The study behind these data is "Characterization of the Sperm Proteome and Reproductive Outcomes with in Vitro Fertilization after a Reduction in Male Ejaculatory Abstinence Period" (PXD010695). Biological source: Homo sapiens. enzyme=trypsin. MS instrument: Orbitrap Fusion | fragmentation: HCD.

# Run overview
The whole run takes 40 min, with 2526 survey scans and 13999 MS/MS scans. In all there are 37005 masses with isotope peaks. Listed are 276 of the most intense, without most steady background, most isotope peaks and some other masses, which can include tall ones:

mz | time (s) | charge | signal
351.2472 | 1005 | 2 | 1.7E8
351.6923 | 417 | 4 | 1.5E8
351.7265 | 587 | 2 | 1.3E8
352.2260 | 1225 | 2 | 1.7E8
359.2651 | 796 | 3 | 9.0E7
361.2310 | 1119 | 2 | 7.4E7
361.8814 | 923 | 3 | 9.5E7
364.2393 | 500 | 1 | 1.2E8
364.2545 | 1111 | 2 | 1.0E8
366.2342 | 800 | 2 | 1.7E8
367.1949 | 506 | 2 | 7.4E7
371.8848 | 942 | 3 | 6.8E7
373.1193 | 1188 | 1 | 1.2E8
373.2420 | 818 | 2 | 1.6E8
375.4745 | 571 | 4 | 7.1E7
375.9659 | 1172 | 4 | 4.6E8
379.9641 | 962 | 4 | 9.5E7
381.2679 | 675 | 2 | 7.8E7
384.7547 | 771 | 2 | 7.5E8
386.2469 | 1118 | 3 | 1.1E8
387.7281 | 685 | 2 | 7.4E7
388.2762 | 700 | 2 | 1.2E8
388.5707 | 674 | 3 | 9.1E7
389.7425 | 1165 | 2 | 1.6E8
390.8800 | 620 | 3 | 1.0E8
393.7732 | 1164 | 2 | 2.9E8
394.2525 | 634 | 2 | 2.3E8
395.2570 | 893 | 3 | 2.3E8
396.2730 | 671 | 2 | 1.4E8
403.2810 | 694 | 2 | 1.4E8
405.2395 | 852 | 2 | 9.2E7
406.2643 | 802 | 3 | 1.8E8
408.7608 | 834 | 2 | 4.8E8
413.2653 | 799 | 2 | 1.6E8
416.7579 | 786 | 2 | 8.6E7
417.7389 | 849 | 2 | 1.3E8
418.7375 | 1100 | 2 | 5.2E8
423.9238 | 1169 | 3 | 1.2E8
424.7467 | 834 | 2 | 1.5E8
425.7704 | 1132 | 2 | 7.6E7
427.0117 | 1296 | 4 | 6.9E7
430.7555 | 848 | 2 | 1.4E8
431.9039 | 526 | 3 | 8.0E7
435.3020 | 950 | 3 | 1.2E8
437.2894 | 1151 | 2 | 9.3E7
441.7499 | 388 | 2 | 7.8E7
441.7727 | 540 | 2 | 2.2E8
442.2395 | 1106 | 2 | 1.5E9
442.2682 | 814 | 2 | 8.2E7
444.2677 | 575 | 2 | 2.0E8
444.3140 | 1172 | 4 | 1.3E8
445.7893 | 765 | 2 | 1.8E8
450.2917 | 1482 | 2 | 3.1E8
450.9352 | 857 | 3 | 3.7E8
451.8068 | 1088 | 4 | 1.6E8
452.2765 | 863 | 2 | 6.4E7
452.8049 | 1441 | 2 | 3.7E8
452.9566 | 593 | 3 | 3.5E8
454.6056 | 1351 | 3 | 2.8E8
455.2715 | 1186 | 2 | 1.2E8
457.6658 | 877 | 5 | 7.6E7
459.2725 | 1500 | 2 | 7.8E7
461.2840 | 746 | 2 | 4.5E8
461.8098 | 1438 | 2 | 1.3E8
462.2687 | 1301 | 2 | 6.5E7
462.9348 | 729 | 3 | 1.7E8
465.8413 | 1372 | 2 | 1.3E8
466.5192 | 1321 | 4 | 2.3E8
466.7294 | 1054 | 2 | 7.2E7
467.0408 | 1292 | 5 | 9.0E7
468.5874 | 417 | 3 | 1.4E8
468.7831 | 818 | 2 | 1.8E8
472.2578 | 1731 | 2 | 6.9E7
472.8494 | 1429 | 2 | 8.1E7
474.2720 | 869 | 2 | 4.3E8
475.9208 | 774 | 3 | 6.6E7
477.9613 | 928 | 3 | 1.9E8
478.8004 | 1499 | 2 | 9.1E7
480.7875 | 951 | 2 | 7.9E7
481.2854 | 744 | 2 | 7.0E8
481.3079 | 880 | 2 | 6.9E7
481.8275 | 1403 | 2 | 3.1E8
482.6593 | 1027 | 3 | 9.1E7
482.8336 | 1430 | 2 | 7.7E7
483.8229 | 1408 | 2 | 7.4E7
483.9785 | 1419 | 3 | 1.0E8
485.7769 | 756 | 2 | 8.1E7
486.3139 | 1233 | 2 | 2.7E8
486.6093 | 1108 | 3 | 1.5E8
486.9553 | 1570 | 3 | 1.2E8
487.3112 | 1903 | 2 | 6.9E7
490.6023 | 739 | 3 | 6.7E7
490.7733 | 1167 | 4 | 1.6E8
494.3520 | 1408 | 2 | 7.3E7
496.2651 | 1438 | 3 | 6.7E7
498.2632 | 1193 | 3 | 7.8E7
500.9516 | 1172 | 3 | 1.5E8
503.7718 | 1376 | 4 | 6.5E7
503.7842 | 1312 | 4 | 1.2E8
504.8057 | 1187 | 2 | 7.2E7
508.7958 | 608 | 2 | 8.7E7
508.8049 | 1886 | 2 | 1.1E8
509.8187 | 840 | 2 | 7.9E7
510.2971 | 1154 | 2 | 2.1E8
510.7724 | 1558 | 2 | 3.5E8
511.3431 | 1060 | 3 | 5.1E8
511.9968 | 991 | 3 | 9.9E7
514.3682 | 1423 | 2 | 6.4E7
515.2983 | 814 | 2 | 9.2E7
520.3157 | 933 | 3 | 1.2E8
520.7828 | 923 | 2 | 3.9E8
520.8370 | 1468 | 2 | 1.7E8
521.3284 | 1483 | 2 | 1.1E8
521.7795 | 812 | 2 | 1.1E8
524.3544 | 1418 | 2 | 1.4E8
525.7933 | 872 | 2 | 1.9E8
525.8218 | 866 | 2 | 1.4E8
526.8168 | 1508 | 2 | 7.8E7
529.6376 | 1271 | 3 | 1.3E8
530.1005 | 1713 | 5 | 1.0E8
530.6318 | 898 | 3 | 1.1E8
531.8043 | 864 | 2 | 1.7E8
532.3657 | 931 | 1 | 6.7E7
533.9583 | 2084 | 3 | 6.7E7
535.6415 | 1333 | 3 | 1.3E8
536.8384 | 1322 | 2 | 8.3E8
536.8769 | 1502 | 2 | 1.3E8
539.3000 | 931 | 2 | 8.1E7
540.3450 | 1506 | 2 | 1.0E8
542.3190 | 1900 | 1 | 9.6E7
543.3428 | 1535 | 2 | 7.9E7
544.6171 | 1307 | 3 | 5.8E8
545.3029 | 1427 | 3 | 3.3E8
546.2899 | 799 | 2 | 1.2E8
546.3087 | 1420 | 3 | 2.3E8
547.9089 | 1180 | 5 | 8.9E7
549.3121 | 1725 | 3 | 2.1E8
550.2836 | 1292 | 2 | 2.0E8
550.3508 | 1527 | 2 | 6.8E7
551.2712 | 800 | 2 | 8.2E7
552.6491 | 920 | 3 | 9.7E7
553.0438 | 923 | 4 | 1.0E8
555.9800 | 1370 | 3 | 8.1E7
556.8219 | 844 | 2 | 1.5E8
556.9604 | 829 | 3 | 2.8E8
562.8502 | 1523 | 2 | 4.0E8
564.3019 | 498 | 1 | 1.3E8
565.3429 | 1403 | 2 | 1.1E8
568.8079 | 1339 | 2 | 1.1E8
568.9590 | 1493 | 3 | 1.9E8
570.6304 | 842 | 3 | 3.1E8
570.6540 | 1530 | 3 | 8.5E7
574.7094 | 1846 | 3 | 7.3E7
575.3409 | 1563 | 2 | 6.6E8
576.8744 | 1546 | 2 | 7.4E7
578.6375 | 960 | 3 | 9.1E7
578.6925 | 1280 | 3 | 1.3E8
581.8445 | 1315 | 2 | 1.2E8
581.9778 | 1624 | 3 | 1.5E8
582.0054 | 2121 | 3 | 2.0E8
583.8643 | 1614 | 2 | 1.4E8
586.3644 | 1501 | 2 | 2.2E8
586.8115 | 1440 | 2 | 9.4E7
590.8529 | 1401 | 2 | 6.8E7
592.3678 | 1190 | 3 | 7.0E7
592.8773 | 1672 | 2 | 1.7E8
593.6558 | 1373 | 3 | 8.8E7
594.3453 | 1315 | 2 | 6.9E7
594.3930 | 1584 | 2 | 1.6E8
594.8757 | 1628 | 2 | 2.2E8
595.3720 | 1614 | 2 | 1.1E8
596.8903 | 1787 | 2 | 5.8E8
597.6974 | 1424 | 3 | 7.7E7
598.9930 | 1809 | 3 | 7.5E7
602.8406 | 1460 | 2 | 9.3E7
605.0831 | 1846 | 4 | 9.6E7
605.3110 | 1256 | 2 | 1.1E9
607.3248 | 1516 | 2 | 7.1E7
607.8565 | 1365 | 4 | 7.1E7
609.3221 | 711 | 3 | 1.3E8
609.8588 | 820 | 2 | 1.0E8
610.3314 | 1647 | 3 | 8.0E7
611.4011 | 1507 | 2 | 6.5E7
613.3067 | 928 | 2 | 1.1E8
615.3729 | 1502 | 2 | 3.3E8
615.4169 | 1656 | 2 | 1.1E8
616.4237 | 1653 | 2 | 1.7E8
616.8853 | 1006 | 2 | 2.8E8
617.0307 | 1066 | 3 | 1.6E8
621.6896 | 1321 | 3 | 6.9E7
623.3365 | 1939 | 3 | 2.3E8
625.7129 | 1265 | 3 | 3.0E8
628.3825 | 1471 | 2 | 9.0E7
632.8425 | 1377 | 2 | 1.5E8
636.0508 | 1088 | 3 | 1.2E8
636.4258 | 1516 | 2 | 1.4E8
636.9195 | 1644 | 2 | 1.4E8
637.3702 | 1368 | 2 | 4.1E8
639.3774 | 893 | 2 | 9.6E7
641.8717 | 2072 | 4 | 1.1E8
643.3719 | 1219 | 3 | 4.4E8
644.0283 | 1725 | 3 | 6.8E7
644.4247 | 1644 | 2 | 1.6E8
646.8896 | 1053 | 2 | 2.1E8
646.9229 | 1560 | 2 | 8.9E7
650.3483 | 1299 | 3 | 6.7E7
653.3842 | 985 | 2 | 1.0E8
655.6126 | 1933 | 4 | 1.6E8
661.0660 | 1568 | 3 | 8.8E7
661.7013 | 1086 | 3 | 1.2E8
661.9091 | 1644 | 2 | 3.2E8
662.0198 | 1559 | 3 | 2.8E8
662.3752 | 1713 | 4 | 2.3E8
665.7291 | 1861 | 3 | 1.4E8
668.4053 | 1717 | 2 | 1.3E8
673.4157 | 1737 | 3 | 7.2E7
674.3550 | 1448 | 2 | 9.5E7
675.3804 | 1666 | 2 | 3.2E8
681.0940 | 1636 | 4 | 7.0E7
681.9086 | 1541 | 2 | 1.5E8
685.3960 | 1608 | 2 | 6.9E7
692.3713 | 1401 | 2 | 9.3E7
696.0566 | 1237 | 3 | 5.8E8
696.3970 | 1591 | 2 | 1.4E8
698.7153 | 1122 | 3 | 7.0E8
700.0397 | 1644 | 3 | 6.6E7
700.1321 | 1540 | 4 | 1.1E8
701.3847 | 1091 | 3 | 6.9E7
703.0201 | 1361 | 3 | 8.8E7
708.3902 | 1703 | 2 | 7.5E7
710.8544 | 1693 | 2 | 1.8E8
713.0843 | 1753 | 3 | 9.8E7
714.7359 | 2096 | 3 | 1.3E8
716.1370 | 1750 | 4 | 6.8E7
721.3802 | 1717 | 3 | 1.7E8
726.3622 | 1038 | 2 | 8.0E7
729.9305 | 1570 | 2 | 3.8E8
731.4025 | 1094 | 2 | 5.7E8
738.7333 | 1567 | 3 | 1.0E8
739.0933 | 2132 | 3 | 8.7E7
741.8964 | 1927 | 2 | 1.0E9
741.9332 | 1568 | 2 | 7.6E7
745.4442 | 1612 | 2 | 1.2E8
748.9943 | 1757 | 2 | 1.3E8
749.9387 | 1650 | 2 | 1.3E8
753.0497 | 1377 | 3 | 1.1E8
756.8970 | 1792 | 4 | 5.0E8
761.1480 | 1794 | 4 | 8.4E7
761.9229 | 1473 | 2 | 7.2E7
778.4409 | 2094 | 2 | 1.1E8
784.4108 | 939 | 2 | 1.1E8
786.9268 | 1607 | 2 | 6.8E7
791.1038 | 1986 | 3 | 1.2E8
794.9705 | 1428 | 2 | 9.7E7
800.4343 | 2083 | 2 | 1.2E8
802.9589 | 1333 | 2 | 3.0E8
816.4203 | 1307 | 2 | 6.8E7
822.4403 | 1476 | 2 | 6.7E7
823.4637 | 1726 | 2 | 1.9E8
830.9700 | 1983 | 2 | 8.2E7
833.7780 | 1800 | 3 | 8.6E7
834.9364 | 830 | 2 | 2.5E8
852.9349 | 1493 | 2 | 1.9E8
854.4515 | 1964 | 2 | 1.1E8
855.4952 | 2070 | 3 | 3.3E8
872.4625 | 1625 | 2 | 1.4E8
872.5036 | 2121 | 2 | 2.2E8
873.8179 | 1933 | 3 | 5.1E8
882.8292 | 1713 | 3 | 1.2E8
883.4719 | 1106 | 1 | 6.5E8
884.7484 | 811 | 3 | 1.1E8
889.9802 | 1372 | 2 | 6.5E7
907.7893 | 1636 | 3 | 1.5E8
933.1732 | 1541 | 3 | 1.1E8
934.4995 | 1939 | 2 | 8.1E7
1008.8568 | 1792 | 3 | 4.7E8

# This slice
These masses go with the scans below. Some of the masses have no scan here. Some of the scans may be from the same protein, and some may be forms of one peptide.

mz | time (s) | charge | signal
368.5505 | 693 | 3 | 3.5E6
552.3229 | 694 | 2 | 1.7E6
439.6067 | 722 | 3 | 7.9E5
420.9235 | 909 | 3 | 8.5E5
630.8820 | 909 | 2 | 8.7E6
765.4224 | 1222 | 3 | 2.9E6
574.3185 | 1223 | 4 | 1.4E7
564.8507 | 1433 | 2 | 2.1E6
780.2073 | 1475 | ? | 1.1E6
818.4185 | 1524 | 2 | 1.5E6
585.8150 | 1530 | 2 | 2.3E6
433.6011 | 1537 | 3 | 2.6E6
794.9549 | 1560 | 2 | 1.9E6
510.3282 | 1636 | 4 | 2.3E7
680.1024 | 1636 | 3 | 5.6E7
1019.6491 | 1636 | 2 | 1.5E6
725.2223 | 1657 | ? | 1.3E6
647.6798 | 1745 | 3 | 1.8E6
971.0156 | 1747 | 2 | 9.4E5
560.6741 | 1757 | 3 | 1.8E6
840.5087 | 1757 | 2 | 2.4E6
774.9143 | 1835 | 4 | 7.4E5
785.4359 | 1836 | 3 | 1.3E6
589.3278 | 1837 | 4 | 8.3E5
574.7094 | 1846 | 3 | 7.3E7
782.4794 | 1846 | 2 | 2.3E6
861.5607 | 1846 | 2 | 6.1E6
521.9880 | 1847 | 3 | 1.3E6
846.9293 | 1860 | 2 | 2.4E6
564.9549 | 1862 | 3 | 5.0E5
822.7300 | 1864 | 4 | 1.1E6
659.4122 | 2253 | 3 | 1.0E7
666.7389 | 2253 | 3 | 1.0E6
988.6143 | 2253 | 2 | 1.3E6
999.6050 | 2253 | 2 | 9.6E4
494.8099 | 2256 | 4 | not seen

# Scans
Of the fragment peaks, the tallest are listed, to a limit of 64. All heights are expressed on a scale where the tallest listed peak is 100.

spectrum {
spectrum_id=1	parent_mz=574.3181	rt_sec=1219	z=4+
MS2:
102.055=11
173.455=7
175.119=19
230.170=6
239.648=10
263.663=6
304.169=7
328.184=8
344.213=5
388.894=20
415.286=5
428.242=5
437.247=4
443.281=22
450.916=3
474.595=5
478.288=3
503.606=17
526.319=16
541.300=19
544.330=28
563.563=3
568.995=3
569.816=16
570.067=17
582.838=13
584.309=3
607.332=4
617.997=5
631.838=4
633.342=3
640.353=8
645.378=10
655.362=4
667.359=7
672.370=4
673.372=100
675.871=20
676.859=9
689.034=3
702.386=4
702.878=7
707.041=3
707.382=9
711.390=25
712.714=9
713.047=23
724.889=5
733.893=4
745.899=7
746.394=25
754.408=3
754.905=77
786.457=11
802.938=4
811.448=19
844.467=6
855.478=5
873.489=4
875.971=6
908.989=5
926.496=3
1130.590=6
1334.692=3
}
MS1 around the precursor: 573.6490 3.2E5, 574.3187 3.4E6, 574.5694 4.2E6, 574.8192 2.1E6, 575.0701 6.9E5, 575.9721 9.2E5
Shortlist: {"[+229.1629]-GGVTEISAADK[+229.1629]AEEFRR": 0.99}
Peak identities:
673.372  b5
754.905  y11^2+
544.330  b4
711.390  y10^2+
746.394  y11-17^2+
443.281  b3
675.871  y9^2+
388.894  y7^3+
175.119  y1
541.300  y12^3+
811.448  y12^2+
503.606  y11^3+
570.067  p-17^4+
569.816  p-18^4+
526.319  b4-18
582.838  y7^2+
786.457  b6
102.055  imm(E)
645.378  a5
239.648  y3^2+
707.382  b16^3+
640.353  y8^2+
304.169  y4^2+
702.878  y10-17^2+
667.359  y9-17^2+
745.899  y11-18^2+
230.170  intact tag
1130.590  b10
844.467  b13^2+
875.971  y13^2+
474.595  y10^3+
415.286  a3
344.213  b2
855.478  b7-18
617.997  y14^3+
908.989  b14^2+
873.489  b7
655.362  b5-18
607.332  y4
631.838  y8-17^2+
802.938  y12-17^2+
702.386  y10-18^2+
926.496  y14^2+
584.309  y13^3+
478.288  y3
450.916  y9^3+

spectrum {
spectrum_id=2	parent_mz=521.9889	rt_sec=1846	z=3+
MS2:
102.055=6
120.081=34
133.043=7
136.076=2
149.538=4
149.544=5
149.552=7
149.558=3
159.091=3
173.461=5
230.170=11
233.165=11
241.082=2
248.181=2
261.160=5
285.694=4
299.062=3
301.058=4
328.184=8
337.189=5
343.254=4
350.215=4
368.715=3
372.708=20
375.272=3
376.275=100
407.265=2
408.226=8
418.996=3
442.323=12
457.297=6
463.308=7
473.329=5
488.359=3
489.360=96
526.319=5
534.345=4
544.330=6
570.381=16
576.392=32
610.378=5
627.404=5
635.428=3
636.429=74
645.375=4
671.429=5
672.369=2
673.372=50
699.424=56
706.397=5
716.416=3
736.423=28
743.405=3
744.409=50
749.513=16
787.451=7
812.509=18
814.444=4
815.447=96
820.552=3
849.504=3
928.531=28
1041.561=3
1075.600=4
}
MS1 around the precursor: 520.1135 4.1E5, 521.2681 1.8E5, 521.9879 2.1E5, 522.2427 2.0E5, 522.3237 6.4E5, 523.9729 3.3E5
Shortlist: {"[+229.1629]-VGASEAALFLK[+229.1629]": 0.99}
Peak identities:
376.275  y1
815.447  b7
489.360  y2
636.429  y3
673.372  b5
744.409  b6
120.081  imm(F)
928.531  b8
749.513  y4
233.165  internal LF-28
230.170  intact tag
787.451  a7
102.055  imm(E)
457.297  b3
544.330  b4
526.319  b4-18
261.160  internal LF
645.375  a5
1075.600  b9
820.552  y5
716.416  a6

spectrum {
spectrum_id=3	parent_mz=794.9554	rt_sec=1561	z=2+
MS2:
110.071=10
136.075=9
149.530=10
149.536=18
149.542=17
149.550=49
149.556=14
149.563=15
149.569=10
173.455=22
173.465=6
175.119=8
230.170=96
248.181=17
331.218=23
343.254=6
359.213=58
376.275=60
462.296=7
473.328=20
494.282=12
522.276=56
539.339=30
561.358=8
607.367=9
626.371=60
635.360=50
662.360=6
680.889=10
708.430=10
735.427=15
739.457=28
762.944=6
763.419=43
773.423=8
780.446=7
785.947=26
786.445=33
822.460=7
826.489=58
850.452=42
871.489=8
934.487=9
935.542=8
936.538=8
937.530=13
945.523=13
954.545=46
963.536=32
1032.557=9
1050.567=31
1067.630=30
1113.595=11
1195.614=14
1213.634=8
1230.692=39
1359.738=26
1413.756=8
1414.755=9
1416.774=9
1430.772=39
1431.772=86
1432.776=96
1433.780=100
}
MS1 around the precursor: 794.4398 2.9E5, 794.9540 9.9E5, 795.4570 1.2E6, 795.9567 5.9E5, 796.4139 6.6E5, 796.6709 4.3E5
Shortlist: {"[+229.1629]-EYLQSLSYK[+229.1629]": 0.99}
Peak identities:
230.170  intact tag
626.371  y3
376.275  y1
359.213  b1
826.489  y5
522.276  b2
635.360  b3
954.545  y6
763.419  b4
850.452  b5
1230.692  y8
786.445  p-17^2+
963.536  b6
1050.567  b7
539.339  y2
1067.630  y7
739.457  y4
785.947  p-18^2+
331.218  a1
735.427  a4
1195.614  b8-18
945.523  b6-18
494.282  a2
607.367  a3
1032.557  b7-18
136.075  imm(Y)
936.538  y6-18
935.542  a6
1213.634  b8
822.460  a5

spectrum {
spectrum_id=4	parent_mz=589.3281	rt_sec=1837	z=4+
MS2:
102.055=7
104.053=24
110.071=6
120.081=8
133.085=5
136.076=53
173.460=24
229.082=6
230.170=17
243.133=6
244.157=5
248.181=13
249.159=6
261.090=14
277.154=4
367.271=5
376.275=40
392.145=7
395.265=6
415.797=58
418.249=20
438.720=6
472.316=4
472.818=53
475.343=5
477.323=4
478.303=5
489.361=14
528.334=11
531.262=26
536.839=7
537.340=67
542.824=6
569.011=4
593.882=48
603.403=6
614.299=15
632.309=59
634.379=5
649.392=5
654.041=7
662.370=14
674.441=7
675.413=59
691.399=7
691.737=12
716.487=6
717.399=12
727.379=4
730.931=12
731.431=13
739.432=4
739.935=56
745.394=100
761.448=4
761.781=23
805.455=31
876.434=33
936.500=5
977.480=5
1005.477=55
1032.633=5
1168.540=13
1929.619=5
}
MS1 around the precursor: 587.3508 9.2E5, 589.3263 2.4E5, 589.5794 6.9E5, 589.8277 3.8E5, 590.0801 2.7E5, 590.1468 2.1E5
Shortlist: {"[+229.1629]-GEDTLMEYLENPK[+229.1629]K[+229.1629]": 0.99}
Peak identities:
745.394  b5
537.340  y5^2+
632.309  b4
675.413  y7^2+
415.797  y3^2+
739.935  y8^2+
1005.477  b7
472.818  y4^2+
136.076  imm(Y)
593.882  y6^2+
376.275  y1
876.434  b6
805.455  y9^2+
531.262  b3
104.053  imm(M)
230.170  intact tag
614.299  b4-18
261.090  internal ME
1168.540  b8
731.431  y8-18^2+ isotope
717.399  a5
730.931  y8-18^2+
528.334  y5-18^2+
102.055  imm(E)
243.133  internal LE
249.159  internal YL-28
367.271  y2^2+
977.480  a7
727.379  b5-18
277.154  internal YL

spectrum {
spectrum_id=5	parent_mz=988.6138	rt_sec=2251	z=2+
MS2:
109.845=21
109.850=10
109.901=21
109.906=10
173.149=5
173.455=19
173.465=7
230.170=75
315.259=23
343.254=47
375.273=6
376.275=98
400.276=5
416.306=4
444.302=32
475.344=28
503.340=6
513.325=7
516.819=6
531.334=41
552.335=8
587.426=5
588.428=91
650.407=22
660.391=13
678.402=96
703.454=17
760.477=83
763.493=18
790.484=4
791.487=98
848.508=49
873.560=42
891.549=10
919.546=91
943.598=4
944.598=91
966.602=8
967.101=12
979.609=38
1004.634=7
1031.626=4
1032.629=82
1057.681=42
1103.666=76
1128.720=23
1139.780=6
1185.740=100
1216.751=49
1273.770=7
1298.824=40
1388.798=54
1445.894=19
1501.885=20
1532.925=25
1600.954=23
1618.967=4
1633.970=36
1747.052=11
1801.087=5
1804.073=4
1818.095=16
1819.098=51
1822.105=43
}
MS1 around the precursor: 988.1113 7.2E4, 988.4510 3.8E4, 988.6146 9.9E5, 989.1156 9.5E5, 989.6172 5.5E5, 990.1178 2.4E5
Shortlist: {"[+229.1629]-LTSFIGAIAIGDLVK[+229.1629]": 0.99}
Peak identities:
1185.740  y10
376.275  y1
791.487  b5
678.402  b4
919.546  b7
944.598  y7
588.428  y3
760.477  y5
1032.629  b8
1103.666  b9
230.170  intact tag
1388.798  b12
1216.751  b10
848.508  b6
343.254  b1
873.560  y6
1057.681  y8
531.334  b3
1298.824  y11
979.609  p-18^2+
1633.970  y14
444.302  b2
475.344  y2
1532.925  y13
1128.720  y9
315.259  a1
1600.954  b14
650.407  a4
1501.885  b13
1445.894  y12
763.493  a5
703.454  y4
660.391  b4-18
891.549  a7
1273.770  b11
513.325  b3-18
1004.634  a8
503.340  a3
416.306  a2

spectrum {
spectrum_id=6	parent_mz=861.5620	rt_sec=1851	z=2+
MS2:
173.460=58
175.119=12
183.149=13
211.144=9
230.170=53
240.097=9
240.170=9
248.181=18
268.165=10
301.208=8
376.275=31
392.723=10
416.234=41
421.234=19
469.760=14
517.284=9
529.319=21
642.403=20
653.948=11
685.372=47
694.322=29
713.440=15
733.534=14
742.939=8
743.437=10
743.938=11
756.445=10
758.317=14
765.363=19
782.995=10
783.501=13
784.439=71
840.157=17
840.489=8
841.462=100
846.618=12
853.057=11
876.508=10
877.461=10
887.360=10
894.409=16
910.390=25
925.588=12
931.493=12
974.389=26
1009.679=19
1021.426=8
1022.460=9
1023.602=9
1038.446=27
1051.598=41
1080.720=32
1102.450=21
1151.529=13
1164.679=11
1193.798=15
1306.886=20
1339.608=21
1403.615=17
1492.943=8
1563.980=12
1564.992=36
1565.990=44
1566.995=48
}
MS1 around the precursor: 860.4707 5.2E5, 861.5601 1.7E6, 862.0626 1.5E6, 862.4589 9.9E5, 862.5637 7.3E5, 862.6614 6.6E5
Shortlist: {"[+229.1629]-ADLIAYLK[+229.1629]K[+229.1629]": 0.99}
Peak identities:
230.170  intact tag
416.234  b2
1080.720  y5
376.275  y1
529.319  b3
642.403  b4
1306.886  y7
1009.679  y4
713.440  b5
1193.798  y6
733.534  y2
846.618  y3
653.948  y7^2+
876.508  b6
301.208  b1

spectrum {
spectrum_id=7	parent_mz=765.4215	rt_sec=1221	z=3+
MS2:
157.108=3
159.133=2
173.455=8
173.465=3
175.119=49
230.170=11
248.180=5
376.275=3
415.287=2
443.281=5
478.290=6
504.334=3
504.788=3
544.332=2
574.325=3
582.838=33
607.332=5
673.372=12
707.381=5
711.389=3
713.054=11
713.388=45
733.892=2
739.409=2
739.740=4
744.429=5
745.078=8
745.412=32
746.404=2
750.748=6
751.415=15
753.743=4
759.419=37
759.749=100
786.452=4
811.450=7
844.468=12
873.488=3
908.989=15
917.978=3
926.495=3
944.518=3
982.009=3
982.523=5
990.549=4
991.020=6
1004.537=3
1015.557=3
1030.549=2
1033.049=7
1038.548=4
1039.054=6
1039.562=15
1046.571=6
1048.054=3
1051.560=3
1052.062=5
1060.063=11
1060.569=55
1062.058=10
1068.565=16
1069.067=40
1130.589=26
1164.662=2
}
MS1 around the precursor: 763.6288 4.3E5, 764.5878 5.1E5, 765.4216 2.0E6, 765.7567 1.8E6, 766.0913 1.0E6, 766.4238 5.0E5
The same neutral mass as scan 1, at another charge and at about the same time. Recurring here: that scan's b14^2+, y1, y3, y4, y7^2+, y10^2+, y12^2+ and y14^2+.
Shortlist: {"[+229.1629]-GGVTEISAADK[+229.1629]AEEFRR": 0.99}
Peak identities:
759.749  p-17^3+
1060.569  b16^2+
175.119  y1
759.419  p-18^3+
582.838  y7^2+
1130.589  b10
908.989  b14^2+
673.372  b5
844.468  b13^2+
230.170  intact tag
811.450  y12^2+
478.290  y3
607.332  y4
1052.062  b16-17^2+
982.523  b15^2+
744.429  b11^2+
443.281  b3
786.452  b6
574.325  y7-17^2+
926.495  y14^2+
1015.557  b9
711.389  y10^2+
917.978  y14-17^2+
873.488  b7
1051.560  b16-18^2+
1004.537  y16^2+
157.108  y1-18
944.518  b8
544.332  b4
415.287  a3
1164.662  y7

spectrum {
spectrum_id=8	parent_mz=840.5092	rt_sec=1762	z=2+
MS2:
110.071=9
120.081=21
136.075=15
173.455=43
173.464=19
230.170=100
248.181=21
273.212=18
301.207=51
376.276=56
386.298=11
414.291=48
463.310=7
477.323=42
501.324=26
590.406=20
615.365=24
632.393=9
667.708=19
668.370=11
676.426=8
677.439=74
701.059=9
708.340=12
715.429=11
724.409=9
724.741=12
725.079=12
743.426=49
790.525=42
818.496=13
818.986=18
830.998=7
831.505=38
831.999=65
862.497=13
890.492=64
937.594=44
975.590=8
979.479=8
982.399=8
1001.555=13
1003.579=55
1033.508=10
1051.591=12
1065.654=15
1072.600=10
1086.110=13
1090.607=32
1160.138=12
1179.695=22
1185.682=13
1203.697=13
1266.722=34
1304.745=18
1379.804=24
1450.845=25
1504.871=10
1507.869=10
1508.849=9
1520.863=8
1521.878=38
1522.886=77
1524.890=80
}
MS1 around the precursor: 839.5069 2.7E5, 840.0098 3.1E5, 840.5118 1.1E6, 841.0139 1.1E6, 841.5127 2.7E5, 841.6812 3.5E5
Shortlist: {"[+229.1629]-ALSNQFISLTK[+229.1629]": 0.99}
Peak identities:
230.170  intact tag
677.439  y4
831.999  p-17^2+
890.492  b6
376.276  y1
1003.579  b7
301.207  b1
743.426  b5
414.291  b2
937.594  y6
477.323  y2
790.525  y5
831.505  p-18^2+
1266.722  y9
1090.607  b8
501.324  b3
1379.804  y10
615.365  b4
1179.695  y8
120.081  imm(F)
590.406  y3
273.212  a1
1304.745  b10
1065.654  y7
1185.682  b9-18
862.497  a6
1203.697  b9
715.429  a5
386.298  a2
1072.600  b8-18

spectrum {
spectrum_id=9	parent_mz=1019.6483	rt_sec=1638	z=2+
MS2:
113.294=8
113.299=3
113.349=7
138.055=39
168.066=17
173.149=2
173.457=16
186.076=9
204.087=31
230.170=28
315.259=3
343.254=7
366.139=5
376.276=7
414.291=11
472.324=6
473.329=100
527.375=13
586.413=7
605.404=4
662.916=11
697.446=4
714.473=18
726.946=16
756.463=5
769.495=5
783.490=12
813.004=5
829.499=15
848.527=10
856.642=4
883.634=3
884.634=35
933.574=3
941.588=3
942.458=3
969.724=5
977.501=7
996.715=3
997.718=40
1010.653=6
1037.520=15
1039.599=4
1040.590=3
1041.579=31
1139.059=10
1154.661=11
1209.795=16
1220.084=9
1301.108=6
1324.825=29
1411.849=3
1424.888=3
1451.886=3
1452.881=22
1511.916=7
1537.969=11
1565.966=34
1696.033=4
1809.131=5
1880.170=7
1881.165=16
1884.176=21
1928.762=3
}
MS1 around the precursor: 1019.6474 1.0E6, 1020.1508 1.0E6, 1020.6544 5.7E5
Shortlist: {"[+229.1629]-LAIK[+229.1629]LPDDQIPK[+229.1629]": 0.99}
Peak identities:
473.329  y2
997.718  b5
884.634  b4
1565.966  b10
1041.579  y7
1324.825  b8
230.170  intact tag
1452.881  b9
714.473  y4
726.946  b9^2+
1209.795  b7
829.499  y5
527.375  b3
783.490  b10^2+
414.291  b2
662.916  b8^2+
1537.969  a10
1154.661  y8
848.527  y11^2+
376.276  y1
1511.916  y9
343.254  b1
586.413  y3
969.724  a5
813.004  y10^2+
756.463  y9^2+
697.446  y4-17
856.642  a4
605.404  b7^2+
1696.033  y11
315.259  a1
1424.888  a9

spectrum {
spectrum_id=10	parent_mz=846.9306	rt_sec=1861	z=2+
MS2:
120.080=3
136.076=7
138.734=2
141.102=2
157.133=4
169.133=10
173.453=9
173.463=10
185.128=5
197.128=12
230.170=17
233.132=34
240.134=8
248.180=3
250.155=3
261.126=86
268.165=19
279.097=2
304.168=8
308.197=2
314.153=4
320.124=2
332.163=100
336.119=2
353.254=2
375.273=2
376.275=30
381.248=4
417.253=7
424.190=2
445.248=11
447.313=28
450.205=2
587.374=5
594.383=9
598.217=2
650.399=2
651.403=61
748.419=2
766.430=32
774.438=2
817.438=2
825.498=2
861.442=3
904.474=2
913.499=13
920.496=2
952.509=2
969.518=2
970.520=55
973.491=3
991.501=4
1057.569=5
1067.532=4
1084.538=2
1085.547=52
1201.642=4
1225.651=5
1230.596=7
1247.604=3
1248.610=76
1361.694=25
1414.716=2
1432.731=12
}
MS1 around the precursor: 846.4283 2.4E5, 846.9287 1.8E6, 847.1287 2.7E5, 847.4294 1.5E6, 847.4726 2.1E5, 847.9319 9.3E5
Shortlist: {"M[+15.9949]LAIYDGFDGFAK[+229.1629]": 0.99}
Peak identities:
332.163  b3
261.126  b2
1248.610  y9
651.403  y4
970.520  y7
1085.547  y8
233.132  a2
766.430  y5
376.275  y1
447.313  y2
1361.694  y10
268.165  b3-64
230.170  intact tag
913.499  y6
1432.731  y11
197.128  b2-64
445.248  b4
594.383  y3
304.168  a3
417.253  a4
136.076  imm(Y)
1230.596  y9-18
185.128  internal LA
1067.532  y8-18
314.153  b3-18
157.133  internal LA-28
381.248  b4-64
120.080  imm(F)
952.509  y7-18
336.119  internal YDG
279.097  internal YD
748.419  y5-18
320.124  internal DGF
1414.716  y11-18

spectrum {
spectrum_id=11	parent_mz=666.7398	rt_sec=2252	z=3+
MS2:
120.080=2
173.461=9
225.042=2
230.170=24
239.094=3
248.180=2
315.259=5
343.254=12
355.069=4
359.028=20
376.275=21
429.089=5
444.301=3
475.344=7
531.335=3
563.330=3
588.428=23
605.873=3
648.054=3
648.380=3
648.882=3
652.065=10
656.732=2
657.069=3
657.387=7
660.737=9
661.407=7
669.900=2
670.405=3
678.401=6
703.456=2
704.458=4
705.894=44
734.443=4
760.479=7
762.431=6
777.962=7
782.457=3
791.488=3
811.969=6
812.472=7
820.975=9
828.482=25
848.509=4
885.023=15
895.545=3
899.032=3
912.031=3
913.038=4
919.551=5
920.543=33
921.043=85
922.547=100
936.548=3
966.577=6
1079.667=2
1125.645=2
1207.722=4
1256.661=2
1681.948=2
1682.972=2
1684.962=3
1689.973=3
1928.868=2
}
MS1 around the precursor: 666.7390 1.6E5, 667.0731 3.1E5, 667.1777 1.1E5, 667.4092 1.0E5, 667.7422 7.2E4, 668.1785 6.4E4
Compared with scan 5, the neutral mass is about 21.98 Da heavier. Recurring here: that scan's b3, b4, b5, b6, b7, y1, y2 and y3. Shifted by that mass: that scan's y5 to 782.457, y6 to 895.545, y7 to 966.577, y8 to 1079.667, y10 to 1207.722.
Shortlist: {"[+229.1629]-LTSFIGAIAIGDLVK[+229.1629] with a sodium ion in place of a proton (+21.982 Da) (unlocalised)": 0.90}
Peak identities:
828.482  y14^2+
230.170  intact tag
588.428  y3
376.275  y1
343.254  b1
660.737  p-18^3+
777.962  y13^2+
475.344  y2
678.401  b4
966.577  y7
919.551  b7
315.259  a1
1207.722  y10
734.443  y12^2+
848.509  b6
782.457  y5
444.301  b2
531.335  b3
895.545  y6
791.488  b5
120.080  imm(F)
1079.667  y8

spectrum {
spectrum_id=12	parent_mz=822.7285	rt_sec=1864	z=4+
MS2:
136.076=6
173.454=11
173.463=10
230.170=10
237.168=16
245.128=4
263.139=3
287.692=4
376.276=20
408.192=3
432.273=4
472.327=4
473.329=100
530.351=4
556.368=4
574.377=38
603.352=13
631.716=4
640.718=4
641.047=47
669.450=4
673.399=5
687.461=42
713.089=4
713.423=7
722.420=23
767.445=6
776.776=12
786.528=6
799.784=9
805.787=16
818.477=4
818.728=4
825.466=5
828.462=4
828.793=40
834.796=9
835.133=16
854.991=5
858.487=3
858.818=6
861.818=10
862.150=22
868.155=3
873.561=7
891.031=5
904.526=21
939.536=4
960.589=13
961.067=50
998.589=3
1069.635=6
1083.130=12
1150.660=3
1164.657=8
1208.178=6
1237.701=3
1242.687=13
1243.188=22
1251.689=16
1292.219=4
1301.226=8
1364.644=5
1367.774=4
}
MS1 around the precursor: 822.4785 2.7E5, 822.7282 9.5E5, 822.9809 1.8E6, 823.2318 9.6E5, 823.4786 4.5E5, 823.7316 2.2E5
Shortlist: {"[+229.1629]-K[+229.1629]FETEEEK[+229.1629]VLPFYSSVLTPK[+229.1629]": 0.99}
Peak identities:
473.329  y2
961.067  b10^2+
641.047  b10^3+
687.461  y4
574.377  y3
722.420  b12^3+
1243.188  b15-17^2+
904.526  b9^2+
376.276  y1
805.787  b14^3+
237.168  y2^2+
835.133  b15^3+ isotope
1251.689  b15^2+
960.589  y7
1242.687  b15-18^2+
603.352  b9^3+
776.776  b13^3+
1083.130  b12^2+
230.170  intact tag
834.796  b15^3+
1164.657  b13^2+
1301.226  b16^2+
873.561  y6
1208.178  b14^2+
786.528  y5
136.076  imm(Y)
854.991  b8^2+
673.399  b11^3+
287.692  y3^2+
669.450  y4-18
1292.219  b16-18^2+
1367.774  y10
818.477  p-17^4+
432.273  b3^2+
818.728  p-17^4+ isotope
556.368  y3-18
245.128  internal PF
408.192  internal PFY

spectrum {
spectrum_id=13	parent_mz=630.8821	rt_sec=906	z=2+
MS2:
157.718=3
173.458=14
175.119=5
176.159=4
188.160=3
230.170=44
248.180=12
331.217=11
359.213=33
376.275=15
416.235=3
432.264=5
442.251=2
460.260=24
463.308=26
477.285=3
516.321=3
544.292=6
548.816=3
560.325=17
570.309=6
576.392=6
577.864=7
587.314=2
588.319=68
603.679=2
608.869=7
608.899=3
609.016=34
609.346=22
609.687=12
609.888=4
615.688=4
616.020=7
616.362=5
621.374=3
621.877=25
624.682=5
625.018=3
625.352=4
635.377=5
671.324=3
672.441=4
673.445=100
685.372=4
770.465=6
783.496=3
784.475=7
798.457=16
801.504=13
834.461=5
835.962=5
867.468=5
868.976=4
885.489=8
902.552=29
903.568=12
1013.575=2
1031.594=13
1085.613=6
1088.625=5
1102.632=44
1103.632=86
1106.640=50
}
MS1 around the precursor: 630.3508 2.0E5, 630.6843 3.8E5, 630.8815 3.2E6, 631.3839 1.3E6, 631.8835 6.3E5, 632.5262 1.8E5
Shortlist: {"[+229.1629]-ETQPISK[+229.1629]": 0.99}
Peak identities:
673.445  y4
588.319  b3
230.170  intact tag
359.213  b1
902.552  y6
463.308  y2
621.877  p-18^2+
460.260  b2
560.325  a3
798.457  b5
376.275  y1
801.504  y5
331.217  a1
885.489  b6
784.475  y5-17
570.309  b3-18
576.392  y3
770.465  a5
432.264  a2
685.372  b4
783.496  y5-18
442.251  b2-18

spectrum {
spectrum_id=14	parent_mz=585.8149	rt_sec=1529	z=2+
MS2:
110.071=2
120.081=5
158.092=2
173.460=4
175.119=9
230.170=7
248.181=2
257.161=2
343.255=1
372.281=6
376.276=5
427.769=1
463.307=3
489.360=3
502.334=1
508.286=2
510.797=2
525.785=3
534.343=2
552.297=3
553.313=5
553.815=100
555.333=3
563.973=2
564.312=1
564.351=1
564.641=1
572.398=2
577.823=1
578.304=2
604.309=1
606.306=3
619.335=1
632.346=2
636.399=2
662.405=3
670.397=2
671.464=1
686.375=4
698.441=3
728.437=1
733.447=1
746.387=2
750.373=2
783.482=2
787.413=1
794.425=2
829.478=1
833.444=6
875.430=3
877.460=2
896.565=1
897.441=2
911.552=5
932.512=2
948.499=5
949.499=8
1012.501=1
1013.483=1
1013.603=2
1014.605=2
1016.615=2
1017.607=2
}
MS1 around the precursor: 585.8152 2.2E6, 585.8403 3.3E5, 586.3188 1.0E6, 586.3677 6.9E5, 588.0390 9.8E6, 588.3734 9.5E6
Shortlist: {"[+229.1629]-M[+15.9949]IEMFVR": 0.90}
Peak identities:
553.815  p-64^2+
175.119  y1
230.170  intact tag
833.444  b5-64
120.081  imm(F)
686.375  b4-64
555.333  b3-64
552.297  y4
932.512  b6-64
897.441  b5
794.425  y6
750.373  b4
257.161  y2-17
158.092  y1-17
619.335  b3
Likely co-fragmented peptide: [+229.1629]-ITPELLTR/2 at m/z 586.36, with y4 502.334, b4 670.397, b5 783.482, y7 829.478, b6 896.565

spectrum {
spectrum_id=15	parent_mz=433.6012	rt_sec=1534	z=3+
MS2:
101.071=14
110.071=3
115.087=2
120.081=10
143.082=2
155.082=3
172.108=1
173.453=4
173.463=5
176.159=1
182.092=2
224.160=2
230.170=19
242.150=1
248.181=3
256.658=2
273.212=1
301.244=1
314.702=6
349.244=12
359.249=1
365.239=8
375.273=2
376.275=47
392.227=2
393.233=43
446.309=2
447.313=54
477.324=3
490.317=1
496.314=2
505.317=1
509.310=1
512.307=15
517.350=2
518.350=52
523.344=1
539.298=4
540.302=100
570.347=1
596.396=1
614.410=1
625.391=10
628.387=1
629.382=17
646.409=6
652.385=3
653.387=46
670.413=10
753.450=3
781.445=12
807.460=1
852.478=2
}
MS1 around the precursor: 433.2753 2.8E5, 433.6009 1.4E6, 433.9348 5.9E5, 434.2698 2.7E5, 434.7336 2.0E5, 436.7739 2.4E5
Shortlist: {"[+229.1629]-YFLQAAK[+229.1629]": 0.99}
Peak identities:
540.302  b2
447.313  y2
518.350  y3
376.275  y1
653.387  b3
393.233  b1
230.170  intact tag
629.382  y4-17
512.307  a2
101.071  imm(Q)
781.445  b4
120.081  imm(F)
625.391  a3
365.239  a1
646.409  y4
753.450  a4
224.160  y2^2+
115.087  internal AA-28
852.478  b5
143.082  internal AA
359.249  y1-17
242.150  internal LQ

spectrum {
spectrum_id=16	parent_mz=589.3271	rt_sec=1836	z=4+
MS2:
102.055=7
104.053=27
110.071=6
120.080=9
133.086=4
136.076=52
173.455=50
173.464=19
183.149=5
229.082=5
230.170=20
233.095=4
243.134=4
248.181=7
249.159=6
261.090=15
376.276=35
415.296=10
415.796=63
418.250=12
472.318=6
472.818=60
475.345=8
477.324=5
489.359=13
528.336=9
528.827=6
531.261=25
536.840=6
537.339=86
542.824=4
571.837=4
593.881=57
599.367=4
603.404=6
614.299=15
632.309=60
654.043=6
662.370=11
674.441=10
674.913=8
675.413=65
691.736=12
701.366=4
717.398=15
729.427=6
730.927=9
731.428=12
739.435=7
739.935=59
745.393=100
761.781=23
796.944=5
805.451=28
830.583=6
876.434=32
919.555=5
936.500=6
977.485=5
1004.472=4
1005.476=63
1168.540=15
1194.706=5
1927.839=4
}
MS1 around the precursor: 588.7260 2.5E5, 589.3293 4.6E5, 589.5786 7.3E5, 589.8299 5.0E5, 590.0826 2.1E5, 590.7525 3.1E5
Same precursor as scan 4 and at about the same time. The peaks in common include scan 4's y1, y3^2+, y4^2+, y5^2+, y6^2+, y7^2+, y8^2+ and y9^2+.
Shortlist: {"[+229.1629]-GEDTLMEYLENPK[+229.1629]K[+229.1629]": 0.99}
Peak identities:
745.393  b5
537.339  y5^2+
675.413  y7^2+
415.796  y3^2+
1005.476  b7
632.309  b4
472.818  y4^2+
739.935  y8^2+
593.881  y6^2+
136.076  imm(Y)
376.276  y1
876.434  b6
805.451  y9^2+
104.053  imm(M)
531.261  b3
230.170  intact tag
717.398  a5
1168.540  b8
614.299  b4-18
261.090  internal ME
731.428  y8-17^2+
528.336  y5-18^2+
730.927  y8-18^2+
102.055  imm(E)
528.827  y5-17^2+
830.583  y3
977.485  a7
796.944  y9-17^2+
243.134  internal LE
233.095  internal ME-28

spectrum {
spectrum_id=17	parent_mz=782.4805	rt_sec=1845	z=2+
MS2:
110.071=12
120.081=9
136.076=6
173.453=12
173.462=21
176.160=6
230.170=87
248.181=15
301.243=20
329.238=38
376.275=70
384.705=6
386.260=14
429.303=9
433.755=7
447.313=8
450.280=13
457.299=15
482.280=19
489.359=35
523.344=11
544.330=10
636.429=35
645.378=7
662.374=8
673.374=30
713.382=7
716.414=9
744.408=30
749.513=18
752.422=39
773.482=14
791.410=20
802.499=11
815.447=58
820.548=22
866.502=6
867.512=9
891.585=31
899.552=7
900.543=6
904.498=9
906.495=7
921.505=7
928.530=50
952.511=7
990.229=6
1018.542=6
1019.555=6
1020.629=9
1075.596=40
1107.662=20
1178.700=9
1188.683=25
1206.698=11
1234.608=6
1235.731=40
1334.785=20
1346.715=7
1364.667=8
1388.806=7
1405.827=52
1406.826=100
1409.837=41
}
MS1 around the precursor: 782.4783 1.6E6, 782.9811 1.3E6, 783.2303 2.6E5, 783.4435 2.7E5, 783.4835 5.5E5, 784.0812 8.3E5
Same neutral mass as scan 2, in a different charge state and at about the same time. Shared peaks include scan 2's b7, b8, b9, y1, y2, y3, y4 and y5.
Shortlist: {"[+229.1629]-VGASEAALFLK[+229.1629]": 0.99}
Peak identities:
230.170  intact tag
376.275  y1
815.447  b7
928.530  b8
1075.596  b9
329.238  b1
636.429  y3
489.359  y2
891.585  y6
744.408  b6
673.374  b5
1188.683  b10
820.548  y5
301.243  a1
1107.662  y8
749.513  y4
457.299  b3
386.260  b2
544.330  b4
429.303  a3
1020.629  y7
120.081  imm(F)
716.414  a6
1178.700  y9
645.378  a5

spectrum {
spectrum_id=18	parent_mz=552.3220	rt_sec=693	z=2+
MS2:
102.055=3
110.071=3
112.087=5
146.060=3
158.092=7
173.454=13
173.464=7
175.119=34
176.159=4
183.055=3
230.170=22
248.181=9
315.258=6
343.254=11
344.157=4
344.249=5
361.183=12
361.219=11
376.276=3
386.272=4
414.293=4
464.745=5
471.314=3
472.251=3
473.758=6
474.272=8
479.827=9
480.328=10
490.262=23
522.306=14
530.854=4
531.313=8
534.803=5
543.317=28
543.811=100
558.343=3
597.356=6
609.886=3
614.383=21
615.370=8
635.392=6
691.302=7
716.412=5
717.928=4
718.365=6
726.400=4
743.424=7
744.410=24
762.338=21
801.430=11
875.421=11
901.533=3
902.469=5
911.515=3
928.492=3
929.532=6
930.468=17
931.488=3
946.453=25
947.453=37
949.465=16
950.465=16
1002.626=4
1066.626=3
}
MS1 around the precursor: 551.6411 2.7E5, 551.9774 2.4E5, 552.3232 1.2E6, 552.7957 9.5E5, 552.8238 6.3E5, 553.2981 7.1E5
Shortlist: {"[+229.1629]-RLDEVSR": 0.95}
Peak identities:
543.811  p-17^2+
175.119  y1
543.317  p-18^2+
490.262  y4
230.170  intact tag
614.383  b3
361.219  y3
743.424  b4
158.092  y1-17
929.532  b6
597.356  b3-17
112.087  imm(R-17)
386.272  b1
726.400  b4-17
901.533  a6
911.515  b6-18
102.055  imm(E)
472.251  y4-18
Likely co-fragmented peptide: [+229.1629]-LAGSGEGER/2 at m/z 552.80, with y3 361.183, b2 414.293, b3 471.314, b4 558.343, b5 615.370, y7 691.302, b6 744.410, y8 762.338, b7 801.430, b8 930.468

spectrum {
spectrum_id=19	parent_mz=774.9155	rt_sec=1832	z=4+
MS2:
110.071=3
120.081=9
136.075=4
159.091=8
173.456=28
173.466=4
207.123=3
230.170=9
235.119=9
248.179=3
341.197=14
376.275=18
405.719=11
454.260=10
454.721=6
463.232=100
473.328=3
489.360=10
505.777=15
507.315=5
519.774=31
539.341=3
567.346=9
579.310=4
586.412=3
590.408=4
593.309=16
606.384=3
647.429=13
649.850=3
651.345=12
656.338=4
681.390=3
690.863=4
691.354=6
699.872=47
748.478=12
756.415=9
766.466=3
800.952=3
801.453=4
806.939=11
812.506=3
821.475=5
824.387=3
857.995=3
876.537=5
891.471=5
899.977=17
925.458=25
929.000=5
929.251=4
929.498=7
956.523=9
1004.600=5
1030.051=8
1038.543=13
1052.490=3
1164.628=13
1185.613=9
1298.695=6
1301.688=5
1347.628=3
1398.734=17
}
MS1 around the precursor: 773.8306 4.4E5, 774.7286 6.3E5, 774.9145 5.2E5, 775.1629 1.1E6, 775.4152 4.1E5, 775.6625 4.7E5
Shortlist: {"[+229.1629]-SHLNEDIFLWTLPHC[+57.0215]QQTGTLK[+229.1629]": 0.99}
Peak identities:
463.232  b6^2+
699.872  y10^2+
519.774  b7^2+
925.458  b6
376.275  y1
1398.734  y10
899.977  y13^2+
593.309  b8^2+
341.197  b4^2+
647.429  y4
1038.543  b7
1164.628  y8
748.478  y5
651.345  y9^2+
405.719  b5^2+
806.939  y12^2+
454.260  b2
489.360  y2
1185.613  b8
230.170  intact tag
120.081  imm(F)
956.523  y14^2+
567.346  b3
235.119  internal PH
756.415  y11^2+
159.091  imm(W)
1030.051  y15^2+
454.721  b6-17^2+
691.354  y10-17^2+
1298.695  b9
1004.600  y7
1301.688  y9
891.471  y13-17^2+
876.537  y6
590.408  y3
690.863  y10-18^2+
681.390  b4
110.071  imm(H)
207.123  internal PH-28
649.850  b9^2+

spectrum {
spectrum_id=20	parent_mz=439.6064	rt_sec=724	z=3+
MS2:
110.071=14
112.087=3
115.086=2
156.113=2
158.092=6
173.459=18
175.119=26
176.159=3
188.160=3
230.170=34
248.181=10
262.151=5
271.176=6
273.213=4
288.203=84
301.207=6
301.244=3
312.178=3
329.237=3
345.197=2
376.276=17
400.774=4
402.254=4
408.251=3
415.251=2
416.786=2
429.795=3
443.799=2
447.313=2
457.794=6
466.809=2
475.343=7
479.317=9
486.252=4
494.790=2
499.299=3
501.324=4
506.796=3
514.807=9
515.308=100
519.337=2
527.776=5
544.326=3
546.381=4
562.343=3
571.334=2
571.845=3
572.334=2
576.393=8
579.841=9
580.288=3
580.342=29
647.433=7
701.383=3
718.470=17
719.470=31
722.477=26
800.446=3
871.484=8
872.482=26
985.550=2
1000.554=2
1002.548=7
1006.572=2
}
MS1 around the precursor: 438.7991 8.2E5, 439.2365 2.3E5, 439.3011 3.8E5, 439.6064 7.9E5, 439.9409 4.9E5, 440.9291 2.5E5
Shortlist: {"[+229.1629]-VK[+229.1629]NNDLR": 0.90}
Peak identities:
515.308  b5^2+
288.203  y2
230.170  intact tag
175.119  y1
158.092  y1-17
271.176  y2-17
457.794  b4^2+
400.774  b3^2+
571.845  b6^2+
329.237  b1
506.796  b5-17^2+
112.087  imm(R-17)
301.244  a1
494.790  y6^2+

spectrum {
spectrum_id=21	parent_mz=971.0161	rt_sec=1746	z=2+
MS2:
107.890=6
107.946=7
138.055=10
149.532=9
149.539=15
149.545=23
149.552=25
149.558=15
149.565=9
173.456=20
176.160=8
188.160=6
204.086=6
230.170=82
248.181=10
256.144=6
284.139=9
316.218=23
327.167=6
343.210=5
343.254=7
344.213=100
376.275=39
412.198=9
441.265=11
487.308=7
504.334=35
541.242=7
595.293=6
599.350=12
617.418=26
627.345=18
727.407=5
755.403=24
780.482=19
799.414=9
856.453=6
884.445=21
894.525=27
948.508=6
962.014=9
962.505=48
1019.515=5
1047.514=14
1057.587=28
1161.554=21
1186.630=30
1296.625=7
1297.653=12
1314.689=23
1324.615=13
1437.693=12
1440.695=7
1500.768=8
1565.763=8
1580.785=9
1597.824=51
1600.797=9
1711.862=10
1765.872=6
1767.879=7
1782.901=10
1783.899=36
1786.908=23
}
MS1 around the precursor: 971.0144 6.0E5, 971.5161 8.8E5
Shortlist: {"[+229.1629]-NPWQEYNYLQK[+229.1629]": 0.99}
Peak identities:
344.213  b1
230.170  intact tag
1597.824  y10
962.505  p-17^2+
376.275  y1
504.334  y2
1186.630  y7
1057.587  y6
894.525  y5
617.418  y3
755.403  b4
1314.689  y8
316.218  a1
1161.554  b7
884.445  b5
780.482  y4
627.345  b3
1047.514  b6
1324.615  b8
1297.653  y8-17
1437.693  b9
599.350  a3
441.265  b2
799.414  y10^2+
962.014  p-18^2+
284.139  internal PW
412.198  internal PWQ
1580.785  y10-17
1565.763  b10
1500.768  y9
1296.625  a8
487.308  y2-17
541.242  internal PWQE
856.453  a5
256.144  internal PW-28
727.407  a4
1019.515  a6

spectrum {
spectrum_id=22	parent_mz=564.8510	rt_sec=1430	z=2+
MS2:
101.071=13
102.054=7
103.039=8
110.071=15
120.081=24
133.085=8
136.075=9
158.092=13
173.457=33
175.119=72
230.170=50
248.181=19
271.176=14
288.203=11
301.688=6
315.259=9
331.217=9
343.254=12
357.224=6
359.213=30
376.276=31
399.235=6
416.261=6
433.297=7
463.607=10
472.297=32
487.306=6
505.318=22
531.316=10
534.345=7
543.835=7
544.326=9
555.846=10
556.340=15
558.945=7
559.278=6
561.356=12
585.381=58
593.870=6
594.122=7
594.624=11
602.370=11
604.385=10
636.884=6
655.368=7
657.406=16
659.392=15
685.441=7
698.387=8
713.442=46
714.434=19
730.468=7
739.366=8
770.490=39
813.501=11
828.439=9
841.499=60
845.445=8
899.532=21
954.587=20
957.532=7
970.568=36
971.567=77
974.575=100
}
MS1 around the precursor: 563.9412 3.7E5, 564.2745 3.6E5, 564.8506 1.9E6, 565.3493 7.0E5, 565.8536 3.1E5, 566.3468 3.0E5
Shortlist: {"[+229.1629]-ELLQQLR": 0.99}
Peak identities:
175.119  y1
841.499  b5
585.381  b3
230.170  intact tag
713.442  b4
770.490  y6
472.297  b2
359.213  b1
954.587  b6
657.406  y5
556.340  p-17^2+
271.176  y2-17
101.071  imm(Q)
158.092  y1-17
288.203  y2
813.501  a5
555.846  p-18^2+
544.326  y4
331.217  a1
685.441  a4
102.054  imm(E)
399.235  y3-17
416.261  y3

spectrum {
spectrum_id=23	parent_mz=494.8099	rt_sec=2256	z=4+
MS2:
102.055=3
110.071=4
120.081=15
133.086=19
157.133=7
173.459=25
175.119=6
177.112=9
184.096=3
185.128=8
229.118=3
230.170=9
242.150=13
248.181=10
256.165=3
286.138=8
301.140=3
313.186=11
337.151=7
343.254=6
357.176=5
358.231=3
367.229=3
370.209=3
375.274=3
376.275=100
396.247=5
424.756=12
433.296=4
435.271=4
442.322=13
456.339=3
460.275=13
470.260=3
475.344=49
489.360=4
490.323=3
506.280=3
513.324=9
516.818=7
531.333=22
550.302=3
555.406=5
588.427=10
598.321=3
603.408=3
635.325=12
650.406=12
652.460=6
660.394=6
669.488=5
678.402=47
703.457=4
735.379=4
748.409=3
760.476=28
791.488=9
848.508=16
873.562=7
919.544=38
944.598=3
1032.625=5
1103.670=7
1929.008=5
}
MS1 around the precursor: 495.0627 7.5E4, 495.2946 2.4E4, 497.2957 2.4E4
The same neutral mass as scan 5, in a different charge state and at about the same time. Shared peaks include scan 5's b9, y1, y2, y3, y4, y5, y6 and y7.
Shortlist: {"[+229.1629]-LTSFIGAIAIGDLVK[+229.1629]": 0.99}
Peak identities:
376.275  y1
475.344  y2
678.402  b4
919.544  b7
760.476  y5
531.333  b3
848.508  b6
120.081  imm(F)
242.150  internal IGA
650.406  a4
313.186  internal GAIA
588.427  y3
230.170  intact tag
791.488  b5
513.324  b3-18
286.138  internal IGD
185.128  internal AI
873.562  y6
1103.670  b9
157.133  internal AI-28
660.394  b4-18
343.254  b1
1032.625  b8
357.176  internal AIGD
703.457  y4
944.598  y7
229.118  internal DL
256.165  internal AIA

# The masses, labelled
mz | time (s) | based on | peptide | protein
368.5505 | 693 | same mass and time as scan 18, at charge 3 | [+229.1629]-RLDEVSR | RRBP1
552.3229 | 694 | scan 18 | [+229.1629]-RLDEVSR | RRBP1
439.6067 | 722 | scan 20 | [+229.1629]-VK[+229.1629]NNDLR | RRBP1
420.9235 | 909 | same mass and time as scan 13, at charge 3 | [+229.1629]-ETQPISK[+229.1629] | XPNPEP1
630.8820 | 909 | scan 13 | [+229.1629]-ETQPISK[+229.1629] | XPNPEP1
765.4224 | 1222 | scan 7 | [+229.1629]-GGVTEISAADK[+229.1629]AEEFRR | XPNPEP1
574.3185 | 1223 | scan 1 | [+229.1629]-GGVTEISAADK[+229.1629]AEEFRR | XPNPEP1
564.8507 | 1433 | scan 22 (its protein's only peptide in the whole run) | [+229.1629]-ELLQQLR | JMJD4 (rests on one peptide)
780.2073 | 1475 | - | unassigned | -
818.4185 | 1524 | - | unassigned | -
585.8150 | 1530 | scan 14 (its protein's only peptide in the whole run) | [+229.1629]-M[+15.9949]IEMFVR | BABAM1 (rests on one peptide)
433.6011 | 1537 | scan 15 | [+229.1629]-YFLQAAK[+229.1629] | XPNPEP1
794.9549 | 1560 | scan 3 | [+229.1629]-EYLQSLSYK[+229.1629] | TEX26
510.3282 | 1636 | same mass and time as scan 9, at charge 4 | [+229.1629]-LAIK[+229.1629]LPDDQIPK[+229.1629] | PFKP
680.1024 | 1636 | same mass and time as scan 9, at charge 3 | [+229.1629]-LAIK[+229.1629]LPDDQIPK[+229.1629] | PFKP
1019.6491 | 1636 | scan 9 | [+229.1629]-LAIK[+229.1629]LPDDQIPK[+229.1629] | PFKP
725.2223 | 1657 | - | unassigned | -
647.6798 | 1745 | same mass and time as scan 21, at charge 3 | [+229.1629]-NPWQEYNYLQK[+229.1629] | COG7
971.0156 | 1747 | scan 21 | [+229.1629]-NPWQEYNYLQK[+229.1629] | COG7
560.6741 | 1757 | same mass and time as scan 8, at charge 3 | [+229.1629]-ALSNQFISLTK[+229.1629] | TEX26
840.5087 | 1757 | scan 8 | [+229.1629]-ALSNQFISLTK[+229.1629] | TEX26
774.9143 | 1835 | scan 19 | [+229.1629]-SHLNEDIFLWTLPHC[+57.0215]QQTGTLK[+229.1629] | TEX26
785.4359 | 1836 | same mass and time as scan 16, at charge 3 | [+229.1629]-GEDTLMEYLENPK[+229.1629]K[+229.1629] | CYCS
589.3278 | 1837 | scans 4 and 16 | [+229.1629]-GEDTLMEYLENPK[+229.1629]K[+229.1629] | CYCS
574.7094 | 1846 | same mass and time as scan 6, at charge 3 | [+229.1629]-ADLIAYLK[+229.1629]K[+229.1629] | CYCS
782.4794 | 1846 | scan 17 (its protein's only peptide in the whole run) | [+229.1629]-VGASEAALFLK[+229.1629] | EPS15L1 (rests on one peptide)
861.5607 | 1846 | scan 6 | [+229.1629]-ADLIAYLK[+229.1629]K[+229.1629] | CYCS
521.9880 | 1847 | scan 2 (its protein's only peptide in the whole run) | [+229.1629]-VGASEAALFLK[+229.1629] | EPS15L1 (rests on one peptide)
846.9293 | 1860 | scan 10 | M[+15.9949]LAIYDGFDGFAK[+229.1629] | PFKP
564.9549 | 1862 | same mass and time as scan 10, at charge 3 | M[+15.9949]LAIYDGFDGFAK[+229.1629] | PFKP
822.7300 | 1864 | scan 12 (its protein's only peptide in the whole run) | [+229.1629]-K[+229.1629]FETEEEK[+229.1629]VLPFYSSVLTPK[+229.1629] | CCDC65 (rests on one peptide)
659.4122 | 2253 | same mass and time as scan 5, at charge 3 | [+229.1629]-LTSFIGAIAIGDLVK[+229.1629] | CCT2
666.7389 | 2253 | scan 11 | [+229.1629]-LTSFIGAIAIGDLVK[+229.1629] + a sodium ion in place of a proton (+21.982 Da) (site open) | CCT2
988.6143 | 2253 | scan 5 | [+229.1629]-LTSFIGAIAIGDLVK[+229.1629] | CCT2
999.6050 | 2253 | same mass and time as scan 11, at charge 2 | [+229.1629]-LTSFIGAIAIGDLVK[+229.1629] and a sodium ion in place of a proton (+21.982 Da), position not fixed by the fragments | CCT2
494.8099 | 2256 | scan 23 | [+229.1629]-LTSFIGAIAIGDLVK[+229.1629] | CCT2

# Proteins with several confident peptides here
- Scans 1, 7, 13 and 15: 3 peptides of Xaa-Pro aminopeptidase 1 (XPNPEP1, Q9NQW7). These scans cover residues 78-84, 355-371 and 615-621 of its 623 residues.
- Scans 3, 8 and 19: 3 peptides of Testis-expressed protein 26 (TEX26, Q8N6G2). These scans cover residues 100-121, 138-148 and 261-269 of its 289 residues.
- Scans 4, 6 and 16: 2 peptides of Cytochrome c (CYCS, P99999). These scans cover residues 61-74 and 93-101 of its 105 residues.
- Scans 9 and 10: 2 peptides of ATP-dependent 6-phosphofructokinase, platelet type (PFKP, Q01813). These scans cover residues 397-408 and 443-455 of its 784 residues.
- Scans 18 and 20: 2 peptides of Ribosome-binding protein 1 (RRBP1, Q9P2E9). These scans cover residues 883-889 and 1015-1021 of its 1410 residues.